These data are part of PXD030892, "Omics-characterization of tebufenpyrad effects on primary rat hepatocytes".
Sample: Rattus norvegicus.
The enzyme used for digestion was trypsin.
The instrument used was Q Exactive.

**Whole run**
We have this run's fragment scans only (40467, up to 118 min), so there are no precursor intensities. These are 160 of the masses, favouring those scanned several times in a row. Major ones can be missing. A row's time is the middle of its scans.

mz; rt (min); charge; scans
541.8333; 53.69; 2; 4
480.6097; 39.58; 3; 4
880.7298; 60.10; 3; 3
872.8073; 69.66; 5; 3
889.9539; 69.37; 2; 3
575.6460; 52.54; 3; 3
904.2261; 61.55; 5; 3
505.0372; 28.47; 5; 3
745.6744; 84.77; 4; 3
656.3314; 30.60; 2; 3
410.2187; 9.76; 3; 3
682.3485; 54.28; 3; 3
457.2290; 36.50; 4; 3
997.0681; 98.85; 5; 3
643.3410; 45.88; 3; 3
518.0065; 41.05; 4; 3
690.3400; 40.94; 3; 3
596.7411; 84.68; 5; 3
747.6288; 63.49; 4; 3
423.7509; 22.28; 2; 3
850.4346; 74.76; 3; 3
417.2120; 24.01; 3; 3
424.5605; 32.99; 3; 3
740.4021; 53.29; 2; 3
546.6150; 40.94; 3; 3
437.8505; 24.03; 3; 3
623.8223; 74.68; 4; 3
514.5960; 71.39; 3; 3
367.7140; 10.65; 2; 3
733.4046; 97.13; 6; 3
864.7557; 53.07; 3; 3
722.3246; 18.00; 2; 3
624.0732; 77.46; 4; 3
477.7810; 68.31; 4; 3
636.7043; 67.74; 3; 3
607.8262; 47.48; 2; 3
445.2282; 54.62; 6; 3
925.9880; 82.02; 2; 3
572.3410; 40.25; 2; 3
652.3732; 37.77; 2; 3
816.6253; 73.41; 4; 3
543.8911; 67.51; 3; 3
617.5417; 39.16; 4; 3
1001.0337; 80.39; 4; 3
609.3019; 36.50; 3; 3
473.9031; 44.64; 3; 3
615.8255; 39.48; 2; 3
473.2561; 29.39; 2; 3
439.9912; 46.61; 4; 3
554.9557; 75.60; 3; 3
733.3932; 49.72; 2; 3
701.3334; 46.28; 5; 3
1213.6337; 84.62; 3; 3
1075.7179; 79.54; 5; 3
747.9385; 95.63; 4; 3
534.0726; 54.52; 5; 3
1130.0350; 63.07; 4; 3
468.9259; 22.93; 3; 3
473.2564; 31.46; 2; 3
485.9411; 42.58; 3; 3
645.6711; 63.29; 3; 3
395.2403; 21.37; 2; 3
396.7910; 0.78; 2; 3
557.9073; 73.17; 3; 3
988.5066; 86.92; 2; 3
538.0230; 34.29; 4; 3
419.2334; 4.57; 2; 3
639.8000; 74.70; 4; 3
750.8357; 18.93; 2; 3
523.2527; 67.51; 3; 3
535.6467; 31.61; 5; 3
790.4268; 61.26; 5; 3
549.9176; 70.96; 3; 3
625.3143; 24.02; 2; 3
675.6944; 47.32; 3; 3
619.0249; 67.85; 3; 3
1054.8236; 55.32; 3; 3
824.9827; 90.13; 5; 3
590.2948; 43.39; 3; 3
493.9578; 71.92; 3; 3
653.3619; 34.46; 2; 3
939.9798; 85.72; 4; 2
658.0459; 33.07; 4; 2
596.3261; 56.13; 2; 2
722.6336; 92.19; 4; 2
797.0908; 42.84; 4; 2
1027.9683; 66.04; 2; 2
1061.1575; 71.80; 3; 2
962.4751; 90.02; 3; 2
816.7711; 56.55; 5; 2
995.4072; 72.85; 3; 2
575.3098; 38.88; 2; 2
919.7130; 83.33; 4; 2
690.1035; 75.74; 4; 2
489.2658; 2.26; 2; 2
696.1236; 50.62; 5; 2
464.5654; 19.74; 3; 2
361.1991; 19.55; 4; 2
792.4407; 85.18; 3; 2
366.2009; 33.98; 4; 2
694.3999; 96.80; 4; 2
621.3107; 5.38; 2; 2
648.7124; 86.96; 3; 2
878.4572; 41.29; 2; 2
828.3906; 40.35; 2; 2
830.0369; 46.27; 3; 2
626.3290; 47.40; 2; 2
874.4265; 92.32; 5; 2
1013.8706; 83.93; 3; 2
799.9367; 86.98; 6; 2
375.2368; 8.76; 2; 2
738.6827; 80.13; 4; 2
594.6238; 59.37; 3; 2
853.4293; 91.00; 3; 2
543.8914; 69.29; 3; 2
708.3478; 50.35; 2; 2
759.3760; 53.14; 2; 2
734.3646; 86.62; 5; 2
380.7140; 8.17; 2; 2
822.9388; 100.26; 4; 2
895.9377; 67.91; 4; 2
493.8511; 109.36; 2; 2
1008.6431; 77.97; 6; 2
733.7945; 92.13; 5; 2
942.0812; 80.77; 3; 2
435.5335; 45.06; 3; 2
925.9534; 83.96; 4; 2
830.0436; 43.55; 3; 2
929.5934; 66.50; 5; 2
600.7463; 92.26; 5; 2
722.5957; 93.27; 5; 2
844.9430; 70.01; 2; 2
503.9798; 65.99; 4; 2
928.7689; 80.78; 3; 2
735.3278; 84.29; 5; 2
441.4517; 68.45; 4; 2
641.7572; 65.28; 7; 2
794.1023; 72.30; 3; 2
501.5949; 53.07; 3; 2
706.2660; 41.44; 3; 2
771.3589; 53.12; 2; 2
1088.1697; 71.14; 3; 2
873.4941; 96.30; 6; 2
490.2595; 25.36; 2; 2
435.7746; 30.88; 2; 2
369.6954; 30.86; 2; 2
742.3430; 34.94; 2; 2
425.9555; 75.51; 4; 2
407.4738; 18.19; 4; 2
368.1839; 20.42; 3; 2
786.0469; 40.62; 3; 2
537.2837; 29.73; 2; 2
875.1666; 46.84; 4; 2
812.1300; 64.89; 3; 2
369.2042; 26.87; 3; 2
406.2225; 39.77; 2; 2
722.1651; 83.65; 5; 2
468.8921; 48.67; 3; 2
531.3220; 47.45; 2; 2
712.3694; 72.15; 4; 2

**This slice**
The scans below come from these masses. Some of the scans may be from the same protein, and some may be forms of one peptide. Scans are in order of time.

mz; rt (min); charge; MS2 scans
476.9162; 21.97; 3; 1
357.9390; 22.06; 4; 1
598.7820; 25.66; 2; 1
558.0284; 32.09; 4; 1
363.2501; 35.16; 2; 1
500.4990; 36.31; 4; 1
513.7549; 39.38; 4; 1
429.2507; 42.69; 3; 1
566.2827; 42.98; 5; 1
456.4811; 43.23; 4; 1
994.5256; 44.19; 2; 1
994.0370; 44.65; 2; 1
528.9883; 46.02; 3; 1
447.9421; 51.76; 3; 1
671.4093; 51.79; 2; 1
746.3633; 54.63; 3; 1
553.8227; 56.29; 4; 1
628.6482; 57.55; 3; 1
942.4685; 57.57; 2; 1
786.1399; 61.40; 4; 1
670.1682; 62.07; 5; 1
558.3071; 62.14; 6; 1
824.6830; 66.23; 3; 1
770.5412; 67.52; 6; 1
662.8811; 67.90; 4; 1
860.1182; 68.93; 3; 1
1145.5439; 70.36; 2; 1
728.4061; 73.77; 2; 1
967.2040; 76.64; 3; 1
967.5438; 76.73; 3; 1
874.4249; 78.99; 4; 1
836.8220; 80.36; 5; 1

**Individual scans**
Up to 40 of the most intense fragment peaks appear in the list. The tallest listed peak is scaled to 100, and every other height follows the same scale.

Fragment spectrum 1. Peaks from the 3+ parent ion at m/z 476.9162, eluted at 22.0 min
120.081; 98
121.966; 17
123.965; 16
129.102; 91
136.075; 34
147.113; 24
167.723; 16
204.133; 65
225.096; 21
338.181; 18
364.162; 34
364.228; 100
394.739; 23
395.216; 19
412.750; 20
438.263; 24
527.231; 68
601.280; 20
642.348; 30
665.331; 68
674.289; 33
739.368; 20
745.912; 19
Assignment: VKREEIFYC(cam)GK 99%
Marked peaks:
m/z 147.11: y1
m/z 204.13: y2
m/z 364.16: y3
m/z 527.23: y4
m/z 674.29: y5
m/z 601.28: y9(2+)
m/z 665.33: y10(2+)
m/z 642.35: b5
m/z 129.10: y1-H2O
m/z 120.08: F immonium
m/z 136.08: Y immonium

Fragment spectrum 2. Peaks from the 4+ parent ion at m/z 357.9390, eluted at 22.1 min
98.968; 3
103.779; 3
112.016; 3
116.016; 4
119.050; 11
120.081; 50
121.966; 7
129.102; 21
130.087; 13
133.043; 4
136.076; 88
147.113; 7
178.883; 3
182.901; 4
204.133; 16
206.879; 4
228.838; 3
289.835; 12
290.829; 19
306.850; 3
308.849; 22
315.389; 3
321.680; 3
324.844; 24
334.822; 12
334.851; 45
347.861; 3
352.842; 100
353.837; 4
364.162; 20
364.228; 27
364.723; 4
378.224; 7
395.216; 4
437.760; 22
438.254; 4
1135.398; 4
The same neutral mass as scan 1, at another charge and at about the same time. The peaks in common include scan 1's y1, y2 and y3.
Assignment: VKREEIFYC(cam)GK 99%
Marked peaks:
m/z 147.11: y1
m/z 204.13: y2
m/z 364.16: y3
m/z 321.68: b5(2+)
m/z 378.22: b6(2+)
m/z 129.10: y1-H2O
m/z 130.09: y1-NH3
m/z 120.08: F immonium
m/z 133.04: C(cam) immonium
m/z 136.08: Y immonium

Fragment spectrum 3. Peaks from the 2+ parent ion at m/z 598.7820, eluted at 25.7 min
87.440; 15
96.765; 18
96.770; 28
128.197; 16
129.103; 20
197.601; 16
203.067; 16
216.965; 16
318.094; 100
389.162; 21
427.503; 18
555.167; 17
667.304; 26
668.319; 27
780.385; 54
Assignment: SDDVINASGYR 90%
Marked peaks:
m/z 667.30: y6
m/z 780.39: y7
m/z 203.07: b2
m/z 318.09: b3

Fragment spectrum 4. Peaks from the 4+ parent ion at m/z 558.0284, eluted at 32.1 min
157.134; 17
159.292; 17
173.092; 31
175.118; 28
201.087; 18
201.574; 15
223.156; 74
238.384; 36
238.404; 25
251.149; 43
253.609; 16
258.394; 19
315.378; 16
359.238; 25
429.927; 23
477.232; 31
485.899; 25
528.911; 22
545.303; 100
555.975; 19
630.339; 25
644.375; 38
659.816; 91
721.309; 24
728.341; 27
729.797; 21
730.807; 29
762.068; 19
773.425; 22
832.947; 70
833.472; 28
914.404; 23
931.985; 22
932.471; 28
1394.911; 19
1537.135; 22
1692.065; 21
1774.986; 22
Assignment: HIDGAYVYRNEHEVGEAIR as its M+1 isotope 90%
Marked peaks:
m/z 175.12: y1
m/z 359.24: y3
m/z 545.30: y5
m/z 644.38: y6
m/z 773.43: y7
m/z 251.15: b2
m/z 659.82: b11(2+)
m/z 728.34: b12(2+)
m/z 485.90: b12(3+)
m/z 528.91: b13(3+)
m/z 223.16: a2
m/z 173.09: int EA-CO
m/z 201.09: int EA

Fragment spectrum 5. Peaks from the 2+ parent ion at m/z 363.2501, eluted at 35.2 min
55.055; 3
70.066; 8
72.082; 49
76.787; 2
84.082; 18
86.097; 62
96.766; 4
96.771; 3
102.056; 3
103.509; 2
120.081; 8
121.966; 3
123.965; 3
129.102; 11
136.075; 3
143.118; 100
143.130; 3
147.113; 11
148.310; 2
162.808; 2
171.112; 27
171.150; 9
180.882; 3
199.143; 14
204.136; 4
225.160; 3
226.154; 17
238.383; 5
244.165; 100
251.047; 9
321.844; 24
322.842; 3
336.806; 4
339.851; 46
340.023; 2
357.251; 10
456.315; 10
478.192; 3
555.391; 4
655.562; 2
Assignment: GLVVIPK 98%
Marked peaks:
m/z 147.11: y1
m/z 244.17: y2
m/z 357.25: y3
m/z 456.32: y4
m/z 555.39: y5
m/z 171.11: b2
m/z 129.10: y1-H2O
m/z 226.15: y2-H2O
m/z 143.12: a2
m/z 171.15: int VV-CO
m/z 199.14: int VV
m/z 70.07: P immonium
m/z 72.08: V immonium
m/z 84.08: K-NH3 immonium
m/z 86.10: L/I immonium

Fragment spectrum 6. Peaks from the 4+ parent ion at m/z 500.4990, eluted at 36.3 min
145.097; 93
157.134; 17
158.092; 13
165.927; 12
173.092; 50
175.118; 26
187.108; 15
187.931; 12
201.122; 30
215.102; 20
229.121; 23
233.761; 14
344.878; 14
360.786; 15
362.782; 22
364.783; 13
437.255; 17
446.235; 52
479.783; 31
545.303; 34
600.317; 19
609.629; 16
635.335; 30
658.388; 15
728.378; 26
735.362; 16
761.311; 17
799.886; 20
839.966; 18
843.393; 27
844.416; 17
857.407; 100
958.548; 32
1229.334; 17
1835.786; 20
Assignment: TAIDEGYRHIDGAYVYR 99%
Marked peaks:
m/z 175.12: y1
m/z 437.26: y3
m/z 600.32: y4
m/z 728.38: y6
m/z 843.39: y7
m/z 735.36: y12(2+)
m/z 799.89: y13(2+)
m/z 857.41: y14(2+)
m/z 609.63: y15(3+)
m/z 173.09: b2
m/z 158.09: y1-NH3
m/z 145.10: a2

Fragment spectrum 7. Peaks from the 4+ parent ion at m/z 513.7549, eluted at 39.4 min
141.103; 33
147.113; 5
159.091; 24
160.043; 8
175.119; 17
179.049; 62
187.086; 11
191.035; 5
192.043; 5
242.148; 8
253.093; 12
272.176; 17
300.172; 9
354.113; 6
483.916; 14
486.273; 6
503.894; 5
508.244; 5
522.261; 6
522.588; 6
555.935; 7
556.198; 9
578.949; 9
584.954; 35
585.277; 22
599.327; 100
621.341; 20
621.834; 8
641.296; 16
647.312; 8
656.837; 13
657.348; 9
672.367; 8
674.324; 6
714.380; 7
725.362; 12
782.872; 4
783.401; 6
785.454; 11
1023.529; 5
Assignment: LWSTDHDPEMVRPALER 99%
Marked peaks:
m/z 175.12: y1
m/z 486.27: y8(2+)
m/z 599.33: y10(2+)
m/z 656.84: y11(2+)
m/z 725.36: y12(2+)
m/z 483.92: y12(3+)
m/z 522.26: y13(3+)
m/z 555.94: y14(3+)
m/z 584.95: y15(3+)
m/z 300.17: b2
m/z 782.87: b13(2+)
m/z 585.28: b5-H2O
m/z 272.18: a2
m/z 253.09: int DH
m/z 159.09: W immonium

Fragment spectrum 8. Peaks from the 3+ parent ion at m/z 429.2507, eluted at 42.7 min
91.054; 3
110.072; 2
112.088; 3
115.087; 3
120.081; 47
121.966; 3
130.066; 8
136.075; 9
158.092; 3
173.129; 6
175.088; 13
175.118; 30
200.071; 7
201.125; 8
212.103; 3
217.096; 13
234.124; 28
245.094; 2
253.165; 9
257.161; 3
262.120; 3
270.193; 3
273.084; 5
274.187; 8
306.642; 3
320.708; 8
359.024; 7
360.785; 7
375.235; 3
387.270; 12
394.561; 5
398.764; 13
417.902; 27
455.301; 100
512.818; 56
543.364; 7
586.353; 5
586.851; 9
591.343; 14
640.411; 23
Assignment: NFDLRPGVIVR 99%
Marked peaks:
m/z 175.12: y1
m/z 274.19: y2
m/z 387.27: y3
m/z 543.36: y5
m/z 640.41: y6
m/z 320.71: y6(2+)
m/z 398.76: y7(2+)
m/z 455.30: y8(2+)
m/z 512.82: y9(2+)
m/z 586.35: y10(2+)
m/z 262.12: b2
m/z 158.09: y1-NH3
m/z 257.16: y2-NH3
m/z 245.09: b2-NH3
m/z 234.12: a2
m/z 270.19: int LR
m/z 112.09: R-NH3 immonium
m/z 120.08: F immonium

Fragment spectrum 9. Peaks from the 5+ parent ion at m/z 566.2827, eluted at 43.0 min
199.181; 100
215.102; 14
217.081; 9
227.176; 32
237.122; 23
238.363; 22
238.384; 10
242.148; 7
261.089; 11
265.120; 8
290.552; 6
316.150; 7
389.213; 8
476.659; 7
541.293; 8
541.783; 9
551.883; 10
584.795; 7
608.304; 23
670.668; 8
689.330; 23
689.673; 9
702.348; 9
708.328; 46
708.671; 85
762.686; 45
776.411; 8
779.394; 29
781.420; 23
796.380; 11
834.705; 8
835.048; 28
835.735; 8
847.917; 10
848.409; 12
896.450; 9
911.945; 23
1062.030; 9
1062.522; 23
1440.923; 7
Assignment: IIVDTYGGWGAHGGGAFSGKDYTKVDR 99%
Marked peaks:
m/z 389.21: y3
m/z 781.42: y6
m/z 896.45: y7
m/z 541.29: y9(2+)
m/z 584.80: y10(2+)
m/z 779.39: y15(2+)
m/z 847.92: y16(2+)
m/z 911.95: y18(2+)
m/z 608.30: y18(3+)
m/z 689.33: y20(3+)
m/z 708.33: y21(3+)
m/z 762.69: y22(3+)
m/z 796.38: y23(3+)
m/z 834.71: y24(3+)
m/z 227.18: b2
m/z 1062.52: b10
m/z 199.18: a2
m/z 215.10: int VD
m/z 217.08: int DT
m/z 237.12: int TY-CO
m/z 265.12: int TY
m/z 316.15: int VDT

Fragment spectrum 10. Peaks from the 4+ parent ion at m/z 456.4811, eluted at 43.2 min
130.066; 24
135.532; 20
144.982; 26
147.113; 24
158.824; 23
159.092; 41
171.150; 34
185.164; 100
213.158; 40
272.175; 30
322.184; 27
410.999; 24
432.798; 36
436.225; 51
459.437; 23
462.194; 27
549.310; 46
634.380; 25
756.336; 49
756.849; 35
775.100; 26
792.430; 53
Assignment: IVVSDHNHEGWLNFR 90%
Marked peaks:
m/z 322.18: y2
m/z 436.23: y3
m/z 549.31: y4
m/z 756.34: y12(2+)
m/z 213.16: b2
m/z 185.16: a2
m/z 159.09: W immonium

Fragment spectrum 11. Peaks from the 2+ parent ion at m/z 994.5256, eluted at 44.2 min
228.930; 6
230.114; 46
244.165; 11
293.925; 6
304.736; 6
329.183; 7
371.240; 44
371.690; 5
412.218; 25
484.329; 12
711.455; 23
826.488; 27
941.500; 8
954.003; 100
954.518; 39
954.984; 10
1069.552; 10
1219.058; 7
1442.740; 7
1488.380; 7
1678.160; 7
Assignment: TQVTVQYVQDN(deam)GAVIPVR 90%
Marked peaks:
m/z 371.24: y3
m/z 484.33: y4
m/z 711.46: y7
m/z 826.49: y8
m/z 941.50: y9
m/z 1069.55: y10
m/z 230.11: b2
m/z 329.18: b3
m/z 1442.74: y13-NH3
m/z 412.22: b4-H2O

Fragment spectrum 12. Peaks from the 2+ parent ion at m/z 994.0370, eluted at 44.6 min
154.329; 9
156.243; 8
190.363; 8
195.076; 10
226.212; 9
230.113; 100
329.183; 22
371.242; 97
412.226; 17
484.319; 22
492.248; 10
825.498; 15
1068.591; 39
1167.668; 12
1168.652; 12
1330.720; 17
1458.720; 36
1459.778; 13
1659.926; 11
Compared with scan 11, this peptide measures about 0.98 Da lighter. The peaks in common include that scan's b2, b3, y3 and y4. Shifted by that mass: scan 11's y8 to 825.50, y10 to 1068.59.
Assignment: TQVTVQYVQDNGAVIPVR 90%
Marked peaks:
m/z 371.24: y3
m/z 484.32: y4
m/z 825.50: y8
m/z 1068.59: y10
m/z 1167.67: y11
m/z 1330.72: y12
m/z 230.11: b2
m/z 329.18: b3
m/z 412.23: b4-H2O
m/z 492.25: int TVQY

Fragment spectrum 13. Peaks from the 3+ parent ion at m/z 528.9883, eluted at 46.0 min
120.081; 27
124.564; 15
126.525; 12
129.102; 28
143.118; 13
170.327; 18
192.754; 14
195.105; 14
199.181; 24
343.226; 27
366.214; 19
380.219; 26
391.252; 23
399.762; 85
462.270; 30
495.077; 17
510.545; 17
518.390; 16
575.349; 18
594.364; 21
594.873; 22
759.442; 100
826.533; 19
Assignment: SRDKLILPSIISSR 60%
Marked peaks:
m/z 462.27: y4
m/z 575.35: y5
m/z 759.44: y7
m/z 380.22: y7(2+)

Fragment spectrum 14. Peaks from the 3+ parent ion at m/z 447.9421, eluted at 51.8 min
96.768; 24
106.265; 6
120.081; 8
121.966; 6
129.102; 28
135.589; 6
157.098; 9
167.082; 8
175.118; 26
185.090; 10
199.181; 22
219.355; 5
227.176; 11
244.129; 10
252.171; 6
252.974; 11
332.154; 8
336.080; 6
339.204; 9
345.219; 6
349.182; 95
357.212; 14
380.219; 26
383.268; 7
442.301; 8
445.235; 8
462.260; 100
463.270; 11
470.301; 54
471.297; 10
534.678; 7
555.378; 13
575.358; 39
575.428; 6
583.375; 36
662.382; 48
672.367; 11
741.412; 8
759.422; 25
Assignment: DKLILPSIISSR 99%
Marked peaks:
m/z 175.12: y1
m/z 349.18: y3
m/z 462.26: y4
m/z 575.36: y5
m/z 662.38: y6
m/z 759.42: y7
m/z 380.22: y7(2+)
m/z 244.13: b2
m/z 357.21: b3
m/z 470.30: b4
m/z 583.38: b5
m/z 332.15: y3-NH3
m/z 445.24: y4-NH3
m/z 741.41: y7-H2O
m/z 339.20: b3-H2O
m/z 442.30: a4
m/z 157.10: int PS-CO
m/z 167.08: int PS-H2O
m/z 185.09: int PS
m/z 199.18: int LI-CO
m/z 227.18: int LI

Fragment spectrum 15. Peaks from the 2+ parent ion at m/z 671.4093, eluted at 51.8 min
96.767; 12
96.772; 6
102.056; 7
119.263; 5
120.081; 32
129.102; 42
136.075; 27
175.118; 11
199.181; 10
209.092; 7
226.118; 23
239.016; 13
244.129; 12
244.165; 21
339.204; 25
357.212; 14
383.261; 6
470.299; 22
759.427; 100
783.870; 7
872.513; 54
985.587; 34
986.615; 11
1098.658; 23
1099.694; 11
The same neutral mass as scan 14, in a different charge state and at about the same time. The peaks in common include that scan's b2, b3, b4, y1 and y7.
Assignment: DKLILPSIISSR 90%
Marked peaks:
m/z 175.12: y1
m/z 759.43: y7
m/z 872.51: y8
m/z 985.59: y9
m/z 244.13: b2
m/z 357.21: b3
m/z 470.30: b4
m/z 226.12: b2-H2O
m/z 339.20: b3-H2O

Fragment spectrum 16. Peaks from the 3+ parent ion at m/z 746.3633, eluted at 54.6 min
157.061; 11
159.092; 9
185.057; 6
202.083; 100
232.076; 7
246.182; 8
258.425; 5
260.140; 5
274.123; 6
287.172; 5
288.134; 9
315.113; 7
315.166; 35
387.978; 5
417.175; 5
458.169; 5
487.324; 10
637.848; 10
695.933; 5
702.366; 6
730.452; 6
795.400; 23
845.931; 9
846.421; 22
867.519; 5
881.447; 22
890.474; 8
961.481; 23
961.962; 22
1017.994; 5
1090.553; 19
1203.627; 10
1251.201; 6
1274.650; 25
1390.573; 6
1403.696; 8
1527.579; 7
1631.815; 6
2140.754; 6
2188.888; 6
Assignment: SNLC(cam)ATWEALEAC(cam)KDAGLVK as its M+1 isotope 99%
Marked peaks:
m/z 246.18: y2
m/z 487.32: y5
m/z 730.45: y7
m/z 890.47: y8
m/z 1090.55: y10
m/z 1203.63: y11
m/z 637.85: y12(2+)
m/z 1403.70: y13
m/z 702.37: y13(2+)
m/z 795.40: y14(2+)
m/z 845.93: y15(2+)
m/z 881.45: y16(2+)
m/z 1017.99: y18(2+)
m/z 202.08: b2
m/z 315.17: b3
m/z 185.06: b2-NH3
m/z 458.17: b4-NH3
m/z 287.17: a3
m/z 232.08: int C(cam)A
m/z 260.14: int TW-CO
m/z 274.12: int LC(cam)
m/z 288.13: int TW
m/z 417.18: int TWE
m/z 159.09: W immonium

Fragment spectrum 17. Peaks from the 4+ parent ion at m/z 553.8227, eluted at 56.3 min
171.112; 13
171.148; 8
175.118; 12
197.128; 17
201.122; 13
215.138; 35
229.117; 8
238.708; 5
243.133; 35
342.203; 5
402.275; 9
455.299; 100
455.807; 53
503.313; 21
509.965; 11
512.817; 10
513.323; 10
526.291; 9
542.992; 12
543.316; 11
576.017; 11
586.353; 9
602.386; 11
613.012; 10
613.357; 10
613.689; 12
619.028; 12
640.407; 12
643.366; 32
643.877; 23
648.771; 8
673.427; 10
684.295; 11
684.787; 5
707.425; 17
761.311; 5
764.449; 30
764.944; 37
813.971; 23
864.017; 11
Assignment: ELLEVVNKNFDLRPGVIVR as its M+2 isotope 98%
Marked peaks:
m/z 175.12: y1
m/z 640.41: y6
m/z 455.30: y8(2+)
m/z 512.82: y9(2+)
m/z 586.35: y10(2+)
m/z 643.37: y11(2+)
m/z 707.43: y12(2+)
m/z 764.45: y13(2+)
m/z 509.97: y13(3+)
m/z 813.97: y14(2+)
m/z 542.99: y14(3+)
m/z 576.02: y15(3+)
m/z 619.03: y16(3+)
m/z 243.13: b2
m/z 215.14: a2
m/z 201.12: int EV-CO
m/z 229.12: int EV
m/z 342.20: int LEV
m/z 764.94: y13(2+)+i

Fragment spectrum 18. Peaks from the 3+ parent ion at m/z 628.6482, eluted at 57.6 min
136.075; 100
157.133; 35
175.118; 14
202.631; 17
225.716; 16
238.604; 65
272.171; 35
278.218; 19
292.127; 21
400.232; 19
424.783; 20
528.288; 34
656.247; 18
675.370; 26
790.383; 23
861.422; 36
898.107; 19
Assignment: ALYQVEAFTADFQQPR 90%
Marked peaks:
m/z 175.12: y1
m/z 272.17: y2
m/z 400.23: y3
m/z 528.29: y4
m/z 790.38: y6
m/z 861.42: y7
m/z 157.13: a2
m/z 292.13: int YQ
m/z 136.08: Y immonium

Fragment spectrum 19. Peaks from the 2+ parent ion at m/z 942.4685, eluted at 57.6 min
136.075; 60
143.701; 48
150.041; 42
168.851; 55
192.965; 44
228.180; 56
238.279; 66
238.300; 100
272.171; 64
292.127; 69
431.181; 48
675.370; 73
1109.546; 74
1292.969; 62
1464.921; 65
Assignment: ALYQVEAFTADFQQPR 60%
Marked peaks:
m/z 272.17: y2
m/z 675.37: y5
m/z 1109.55: y9
m/z 136.08: Y immonium

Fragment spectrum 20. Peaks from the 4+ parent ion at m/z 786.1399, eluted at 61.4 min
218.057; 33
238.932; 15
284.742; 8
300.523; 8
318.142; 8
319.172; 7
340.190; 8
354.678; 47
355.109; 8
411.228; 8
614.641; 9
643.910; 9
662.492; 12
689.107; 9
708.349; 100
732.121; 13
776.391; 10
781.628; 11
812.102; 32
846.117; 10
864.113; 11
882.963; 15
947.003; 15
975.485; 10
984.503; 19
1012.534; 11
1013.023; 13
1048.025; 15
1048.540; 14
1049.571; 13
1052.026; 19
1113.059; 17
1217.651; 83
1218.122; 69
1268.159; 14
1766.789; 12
Assignment: C(cam)GPGYATPLEAMKGPREEIVYLPC(cam)IYR as its M+1 isotope 90%
Marked peaks:
m/z 708.35: y5
m/z 354.68: y5(2+)
m/z 411.23: y6(2+)
m/z 984.50: y7
m/z 882.96: y14(2+)
m/z 947.00: y15(2+)
m/z 1012.53: y16(2+)
m/z 1048.03: y17(2+)
m/z 1217.65: y20(2+)
m/z 812.10: y20(3+)
m/z 1268.16: y21(2+)
m/z 218.06: b2
m/z 781.63: parent-NH3(4+)
m/z 340.19: int PLE

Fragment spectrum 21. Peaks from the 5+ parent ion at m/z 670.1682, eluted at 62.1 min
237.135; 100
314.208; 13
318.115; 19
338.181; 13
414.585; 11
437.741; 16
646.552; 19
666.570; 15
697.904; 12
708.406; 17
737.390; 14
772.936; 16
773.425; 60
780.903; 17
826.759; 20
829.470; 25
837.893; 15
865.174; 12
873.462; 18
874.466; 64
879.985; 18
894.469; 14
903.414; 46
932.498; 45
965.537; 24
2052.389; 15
Assignment: VHTIVISVQHNEDITLEAMREALKEQVIK as its M+3 isotope 85%
Marked peaks:
m/z 708.41: y12(2+)
m/z 829.47: y14(2+)
m/z 894.47: y23(3+)
m/z 237.14: b2
m/z 338.18: b3
m/z 314.21: int TIV

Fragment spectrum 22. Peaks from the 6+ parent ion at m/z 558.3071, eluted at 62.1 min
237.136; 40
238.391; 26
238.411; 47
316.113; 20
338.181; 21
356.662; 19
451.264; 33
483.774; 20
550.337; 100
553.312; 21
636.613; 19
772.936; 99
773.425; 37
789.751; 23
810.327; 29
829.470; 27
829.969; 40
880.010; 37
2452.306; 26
Assignment: VHTIVISVQHNEDITLEAMREALKEQVIK as its M+1 isotope 85%
Marked peaks:
m/z 772.94: y13(2+)
m/z 829.47: y14(2+)
m/z 553.31: y14(3+)
m/z 880.01: y15(2+)
m/z 789.75: y20(3+)
m/z 237.14: b2
m/z 338.18: b3
m/z 451.26: b4
m/z 550.34: b5
m/z 829.97: y14(2+)+i

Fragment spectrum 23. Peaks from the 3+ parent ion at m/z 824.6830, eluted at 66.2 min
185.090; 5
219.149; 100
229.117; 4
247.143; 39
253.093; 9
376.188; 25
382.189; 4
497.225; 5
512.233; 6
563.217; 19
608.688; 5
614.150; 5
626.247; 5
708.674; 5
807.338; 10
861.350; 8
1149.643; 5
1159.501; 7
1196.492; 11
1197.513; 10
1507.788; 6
Assignment: FVEMLMWSDHPEYPFHDEY 90%
Marked peaks:
m/z 563.22: y4
m/z 807.34: y6
m/z 1196.49: y9
m/z 861.35: y13(2+)
m/z 247.14: b2
m/z 376.19: b3
m/z 219.15: a2
m/z 229.12: int VE
m/z 253.09: int DH
m/z 382.19: int PFH

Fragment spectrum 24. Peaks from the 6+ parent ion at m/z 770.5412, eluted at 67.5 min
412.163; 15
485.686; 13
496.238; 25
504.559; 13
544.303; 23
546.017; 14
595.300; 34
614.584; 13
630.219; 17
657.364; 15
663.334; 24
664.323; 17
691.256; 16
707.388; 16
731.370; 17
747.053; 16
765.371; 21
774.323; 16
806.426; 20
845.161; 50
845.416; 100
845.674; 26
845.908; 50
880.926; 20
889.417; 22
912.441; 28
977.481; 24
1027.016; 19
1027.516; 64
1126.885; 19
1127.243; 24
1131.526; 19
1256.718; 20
Assignment: HNIMVSTEWAAPNVFKDGFNPAHVEAGLYGSHIHVWDWQR as its M+2 isotope 40%; alternatively HNIMVSTEWAAPN(deam)VFKDGFNPAHVEAGLYGSHIHVWDWQR as its M+1 isotope 10%; alternatively HNIMVSTEWAAPNVFKDGFN(deam)PAHVEAGLYGSHIHVWDWQR as its M+1 isotope 5%
The 1 Da shift has two readings: isotope or deamidation.
Marked peaks for the leading candidate:
m/z 889.42: y6
m/z 977.48: y16(2+)
m/z 1027.02: y17(2+)
m/z 496.24: b4
m/z 595.30: b5
m/z 912.44: b8
m/z 664.32: b6-H2O
m/z 765.37: b7-H2O
m/z 1027.52: y17(2+)+i

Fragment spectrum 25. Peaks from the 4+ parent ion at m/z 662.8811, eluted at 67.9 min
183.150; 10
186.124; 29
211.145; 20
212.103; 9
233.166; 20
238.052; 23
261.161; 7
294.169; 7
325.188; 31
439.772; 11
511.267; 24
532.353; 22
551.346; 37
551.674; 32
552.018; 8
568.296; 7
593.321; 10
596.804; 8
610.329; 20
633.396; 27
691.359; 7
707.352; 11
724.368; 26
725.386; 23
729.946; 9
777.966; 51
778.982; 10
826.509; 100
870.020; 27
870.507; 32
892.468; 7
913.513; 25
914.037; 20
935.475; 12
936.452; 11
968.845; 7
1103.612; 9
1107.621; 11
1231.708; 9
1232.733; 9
Assignment: NPLWVNVSSPPLLKDELLTSLGKK 99%
Marked peaks:
m/z 532.35: y5
m/z 633.40: y6
m/z 1103.61: y10
m/z 1231.71: y11
m/z 777.97: y14(2+)
m/z 826.51: y15(2+)
m/z 551.35: y15(3+)
m/z 870.02: y16(2+)
m/z 212.10: b2
m/z 325.19: b3
m/z 511.27: b4
m/z 610.33: b5
m/z 724.37: b6
m/z 707.35: b6-NH3
m/z 892.47: b8-H2O
m/z 183.15: int PL-CO
m/z 186.12: int GK
m/z 211.15: int PL

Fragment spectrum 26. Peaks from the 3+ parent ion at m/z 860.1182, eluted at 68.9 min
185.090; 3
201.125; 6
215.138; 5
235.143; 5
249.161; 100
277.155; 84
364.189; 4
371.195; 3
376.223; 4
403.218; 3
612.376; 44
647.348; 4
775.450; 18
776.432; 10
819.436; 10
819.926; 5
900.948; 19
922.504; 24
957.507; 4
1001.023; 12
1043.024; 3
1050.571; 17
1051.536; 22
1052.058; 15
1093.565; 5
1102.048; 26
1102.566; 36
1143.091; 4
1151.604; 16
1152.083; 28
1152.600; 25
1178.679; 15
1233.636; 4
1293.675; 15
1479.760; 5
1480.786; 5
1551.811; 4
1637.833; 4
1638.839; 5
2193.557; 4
Assignment: LYVTTSLYSAWDKQFYPNLIR 99%
Marked peaks:
m/z 612.38: y5
m/z 775.45: y6
m/z 922.50: y7
m/z 1050.57: y8
m/z 1178.68: y9
m/z 1293.68: y10
m/z 647.35: y10(2+)
m/z 1479.76: y11
m/z 1637.83: y13
m/z 819.44: y13(2+)
m/z 900.95: y14(2+)
m/z 957.51: y15(2+)
m/z 1001.02: y16(2+)
m/z 1051.54: y17(2+)
m/z 1102.05: y18(2+)
m/z 1151.60: y19(2+)
m/z 277.16: b2
m/z 376.22: b3
m/z 1043.02: y17-NH3(2+)
m/z 1093.57: y18-NH3(2+)
m/z 1143.09: y19-NH3(2+)
m/z 1638.84: b14-H2O
m/z 819.93: b14-H2O(2+)
m/z 249.16: a2
m/z 201.13: int VT
m/z 364.19: int YVT
m/z 403.22: int TTSL

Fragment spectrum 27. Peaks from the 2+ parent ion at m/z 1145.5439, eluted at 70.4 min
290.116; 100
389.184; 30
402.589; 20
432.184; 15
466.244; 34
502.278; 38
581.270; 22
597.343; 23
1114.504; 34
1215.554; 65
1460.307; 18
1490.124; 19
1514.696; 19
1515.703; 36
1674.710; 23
Assignment: TGMVLLC(cam)GEITSMAMIDYQR as its M+1 isotope 90%
Marked peaks:
m/z 466.24: y3
m/z 581.27: y4
m/z 1114.50: y9
m/z 1215.55: y10
m/z 1514.70: y13
m/z 1674.71: y14
m/z 290.12: b3
m/z 389.18: b4
m/z 502.28: b5
m/z 597.34: b6-H2O
m/z 1515.70: y13+i

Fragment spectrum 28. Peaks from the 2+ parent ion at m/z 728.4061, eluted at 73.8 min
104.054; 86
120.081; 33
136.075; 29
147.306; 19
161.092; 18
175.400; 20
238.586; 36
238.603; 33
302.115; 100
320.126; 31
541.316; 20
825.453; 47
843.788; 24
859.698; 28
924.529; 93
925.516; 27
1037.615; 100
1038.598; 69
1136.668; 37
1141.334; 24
Assignment: TSMVLVNYLLFR 90%
Marked peaks:
m/z 825.45: y6
m/z 924.53: y7
m/z 1037.62: y8
m/z 1136.67: y9
m/z 320.13: b3
m/z 302.12: b3-H2O
m/z 161.09: a2
m/z 104.05: M immonium
m/z 120.08: F immonium
m/z 136.08: Y immonium

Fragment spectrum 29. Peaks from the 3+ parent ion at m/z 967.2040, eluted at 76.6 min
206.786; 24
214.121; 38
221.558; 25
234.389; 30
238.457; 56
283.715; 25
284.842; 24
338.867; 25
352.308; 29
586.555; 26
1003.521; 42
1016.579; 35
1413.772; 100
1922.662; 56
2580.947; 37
Assignment: RVLVQVSYAIGVAEPLSISIFTYGTSK as its M+1 isotope 60%
Marked peaks:
m/z 1003.52: y9
m/z 1413.77: y13
m/z 1016.58: b9

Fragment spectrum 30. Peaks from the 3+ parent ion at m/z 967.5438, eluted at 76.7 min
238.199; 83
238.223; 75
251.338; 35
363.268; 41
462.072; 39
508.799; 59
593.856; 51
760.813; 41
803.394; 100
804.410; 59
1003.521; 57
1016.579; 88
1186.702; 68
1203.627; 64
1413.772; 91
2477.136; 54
Assignment: RVLVQVSYAIGVAEPLSISIFTYGTSK as its M+2 isotope 60%
Marked peaks:
m/z 803.39: y7
m/z 1003.52: y9
m/z 1203.63: y11
m/z 1413.77: y13
m/z 1016.58: b9
m/z 508.80: b9(2+)
m/z 1186.70: b11
m/z 593.86: b11(2+)

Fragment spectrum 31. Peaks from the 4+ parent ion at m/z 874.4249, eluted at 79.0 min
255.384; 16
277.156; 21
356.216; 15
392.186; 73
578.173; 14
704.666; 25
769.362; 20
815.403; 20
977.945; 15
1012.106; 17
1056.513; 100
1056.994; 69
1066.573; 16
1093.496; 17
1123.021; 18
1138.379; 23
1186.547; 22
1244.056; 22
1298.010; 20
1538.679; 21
Assignment: LDYIDLYIIEMPMAFKPGEEFYPKDENGR as its M+1 isotope 60%
Marked peaks:
m/z 815.40: y7
m/z 769.36: y13(2+)
m/z 1056.51: y18(2+)
m/z 704.67: y18(3+)
m/z 1186.55: y20(2+)
m/z 392.19: b3
m/z 277.16: int YI

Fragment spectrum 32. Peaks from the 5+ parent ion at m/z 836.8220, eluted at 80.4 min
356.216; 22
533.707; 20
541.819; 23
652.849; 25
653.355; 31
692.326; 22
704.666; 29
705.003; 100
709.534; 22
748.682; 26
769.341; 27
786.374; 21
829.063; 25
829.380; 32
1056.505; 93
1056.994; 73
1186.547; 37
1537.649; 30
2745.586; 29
Assignment: TLQ(deam)TLKLDYIDLYIIEMPMAFKPGEEFYPKDENGR as its M+1 isotope 35%; alternatively TLQTLKLDYIDLYIIEMPMAFKPGEEFYPKDENGR as its M+2 isotope 25%
The 1 Da shift has two readings: isotope or deamidation.
Marked peaks for the leading candidate:
m/z 1056.51: y18(2+)
m/z 704.67: y18(3+)
m/z 1186.55: y20(2+)
m/z 829.06: y21(3+)
m/z 653.36: b11(2+)
m/z 705.00: y18(3+)+i

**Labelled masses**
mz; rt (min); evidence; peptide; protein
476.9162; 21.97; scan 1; VKREEIFYC(cam)GK; Akr1d1
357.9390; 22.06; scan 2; VKREEIFYC(cam)GK; Akr1d1
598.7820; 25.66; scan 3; SDDVINASGYR; Acsm1
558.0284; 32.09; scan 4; HIDGAYVYRNEHEVGEAIR as its M+1 isotope; Akr1d1
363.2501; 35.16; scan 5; GLVVIPK; Akr1d1
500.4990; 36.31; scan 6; TAIDEGYRHIDGAYVYR; Akr1d1
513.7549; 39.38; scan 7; LWSTDHDPEMVRPALER; Akr1d1
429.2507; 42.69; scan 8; NFDLRPGVIVR; Mat1a (or a close relative)
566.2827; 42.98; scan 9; IIVDTYGGWGAHGGGAFSGKDYTKVDR; Mat1a (or a close relative)
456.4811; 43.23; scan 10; IVVSDHNHEGWLNFR; Acsm1
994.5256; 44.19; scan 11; TQVTVQYVQDN(deam)GAVIPVR; Mat1a
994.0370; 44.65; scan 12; TQVTVQYVQDNGAVIPVR; Mat1a
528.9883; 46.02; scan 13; SRDKLILPSIISSR (uncertain); Selenbp1, if the peptide is right
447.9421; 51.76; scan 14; DKLILPSIISSR; Selenbp1
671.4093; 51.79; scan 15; DKLILPSIISSR; Selenbp1
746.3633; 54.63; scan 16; SNLC(cam)ATWEALEAC(cam)KDAGLVK as its M+1 isotope; Akr1d1
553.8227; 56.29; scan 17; ELLEVVNKNFDLRPGVIVR as its M+2 isotope; Mat1a
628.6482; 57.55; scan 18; ALYQVEAFTADFQQPR; Serpina3m
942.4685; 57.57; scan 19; ALYQVEAFTADFQQPR (uncertain); Serpina3m, if the peptide is right
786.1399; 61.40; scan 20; C(cam)GPGYATPLEAMKGPREEIVYLPC(cam)IYR as its M+1 isotope; Selenbp1
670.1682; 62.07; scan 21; VHTIVISVQHNEDITLEAMREALKEQVIK as its M+3 isotope; Mat1a
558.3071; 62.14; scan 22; VHTIVISVQHNEDITLEAMREALKEQVIK as its M+1 isotope; Mat1a
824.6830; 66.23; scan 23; FVEMLMWSDHPEYPFHDEY; Akr1d1
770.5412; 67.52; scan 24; HNIMVSTEWAAPNVFKDGFNPAHVEAGLYGSHIHVWDWQR as its M+2 isotope (only a guess); Selenbp1, if the peptide is right
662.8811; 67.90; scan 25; NPLWVNVSSPPLLKDELLTSLGKK; Akr1d1
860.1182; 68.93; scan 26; LYVTTSLYSAWDKQFYPNLIR; Selenbp1
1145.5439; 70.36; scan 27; TGMVLLC(cam)GEITSMAMIDYQR as its M+1 isotope; Mat1a
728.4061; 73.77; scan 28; TSMVLVNYLLFR; Serpina3m
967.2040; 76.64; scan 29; RVLVQVSYAIGVAEPLSISIFTYGTSK as its M+1 isotope (uncertain); Mat1a, if the peptide is right
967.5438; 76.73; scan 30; RVLVQVSYAIGVAEPLSISIFTYGTSK as its M+2 isotope (uncertain); Mat1a, if the peptide is right
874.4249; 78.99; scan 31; LDYIDLYIIEMPMAFKPGEEFYPKDENGR as its M+1 isotope (uncertain); Akr1d1, if the peptide is right
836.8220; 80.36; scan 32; TLQ(deam)TLKLDYIDLYIIEMPMAFKPGEEFYPKDENGR as its M+1 isotope (only a guess); Akr1d1, if the peptide is right

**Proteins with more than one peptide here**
- Scans 1, 2, 4, 5, 6, 7, 16, 23 and 25: 8 peptides of Aldo-keto reductase family 1 member D1 (Akr1d1, P31210). These scans cover residues 42-68, 76-103, 144-163, 227-250, 267-273 and 308-326 of its 326 residues. Scans 31 and 32 may belong here too.
- Scans 3 and 10: 2 peptides of medium-chain acyl-CoA ligase (Acsm1, A0A0G2K125). These scans cover residues 266-280 and 548-558 of its 652 residues.
- Scans 8, 9, 11, 12, 17, 21, 22 and 27: 6 peptides of S-adenosylmethionine synthase isoform type-1 (Mat1a, P13444). These scans cover residues 63-82, 183-229, 267-293 and 346-364 of its 397 residues. 2 of the peptides could also come from a close relative. Scans 29 and 30 may belong here too.
- Scans 14, 15, 20 and 26: 3 peptides of Methanethiol oxidase (Selenbp1, Q8VIF7). These scans cover residues 8-34, 92-103 and 399-419 of its 472 residues. Scans 13 and 24 may belong here too.
- Scans 18 and 28: 2 peptides of Serpin family A member 3M (Serpina3m, F1LR92). These scans cover residues 157-172 and 201-212 of its 419 residues. Scan 19 may belong here too.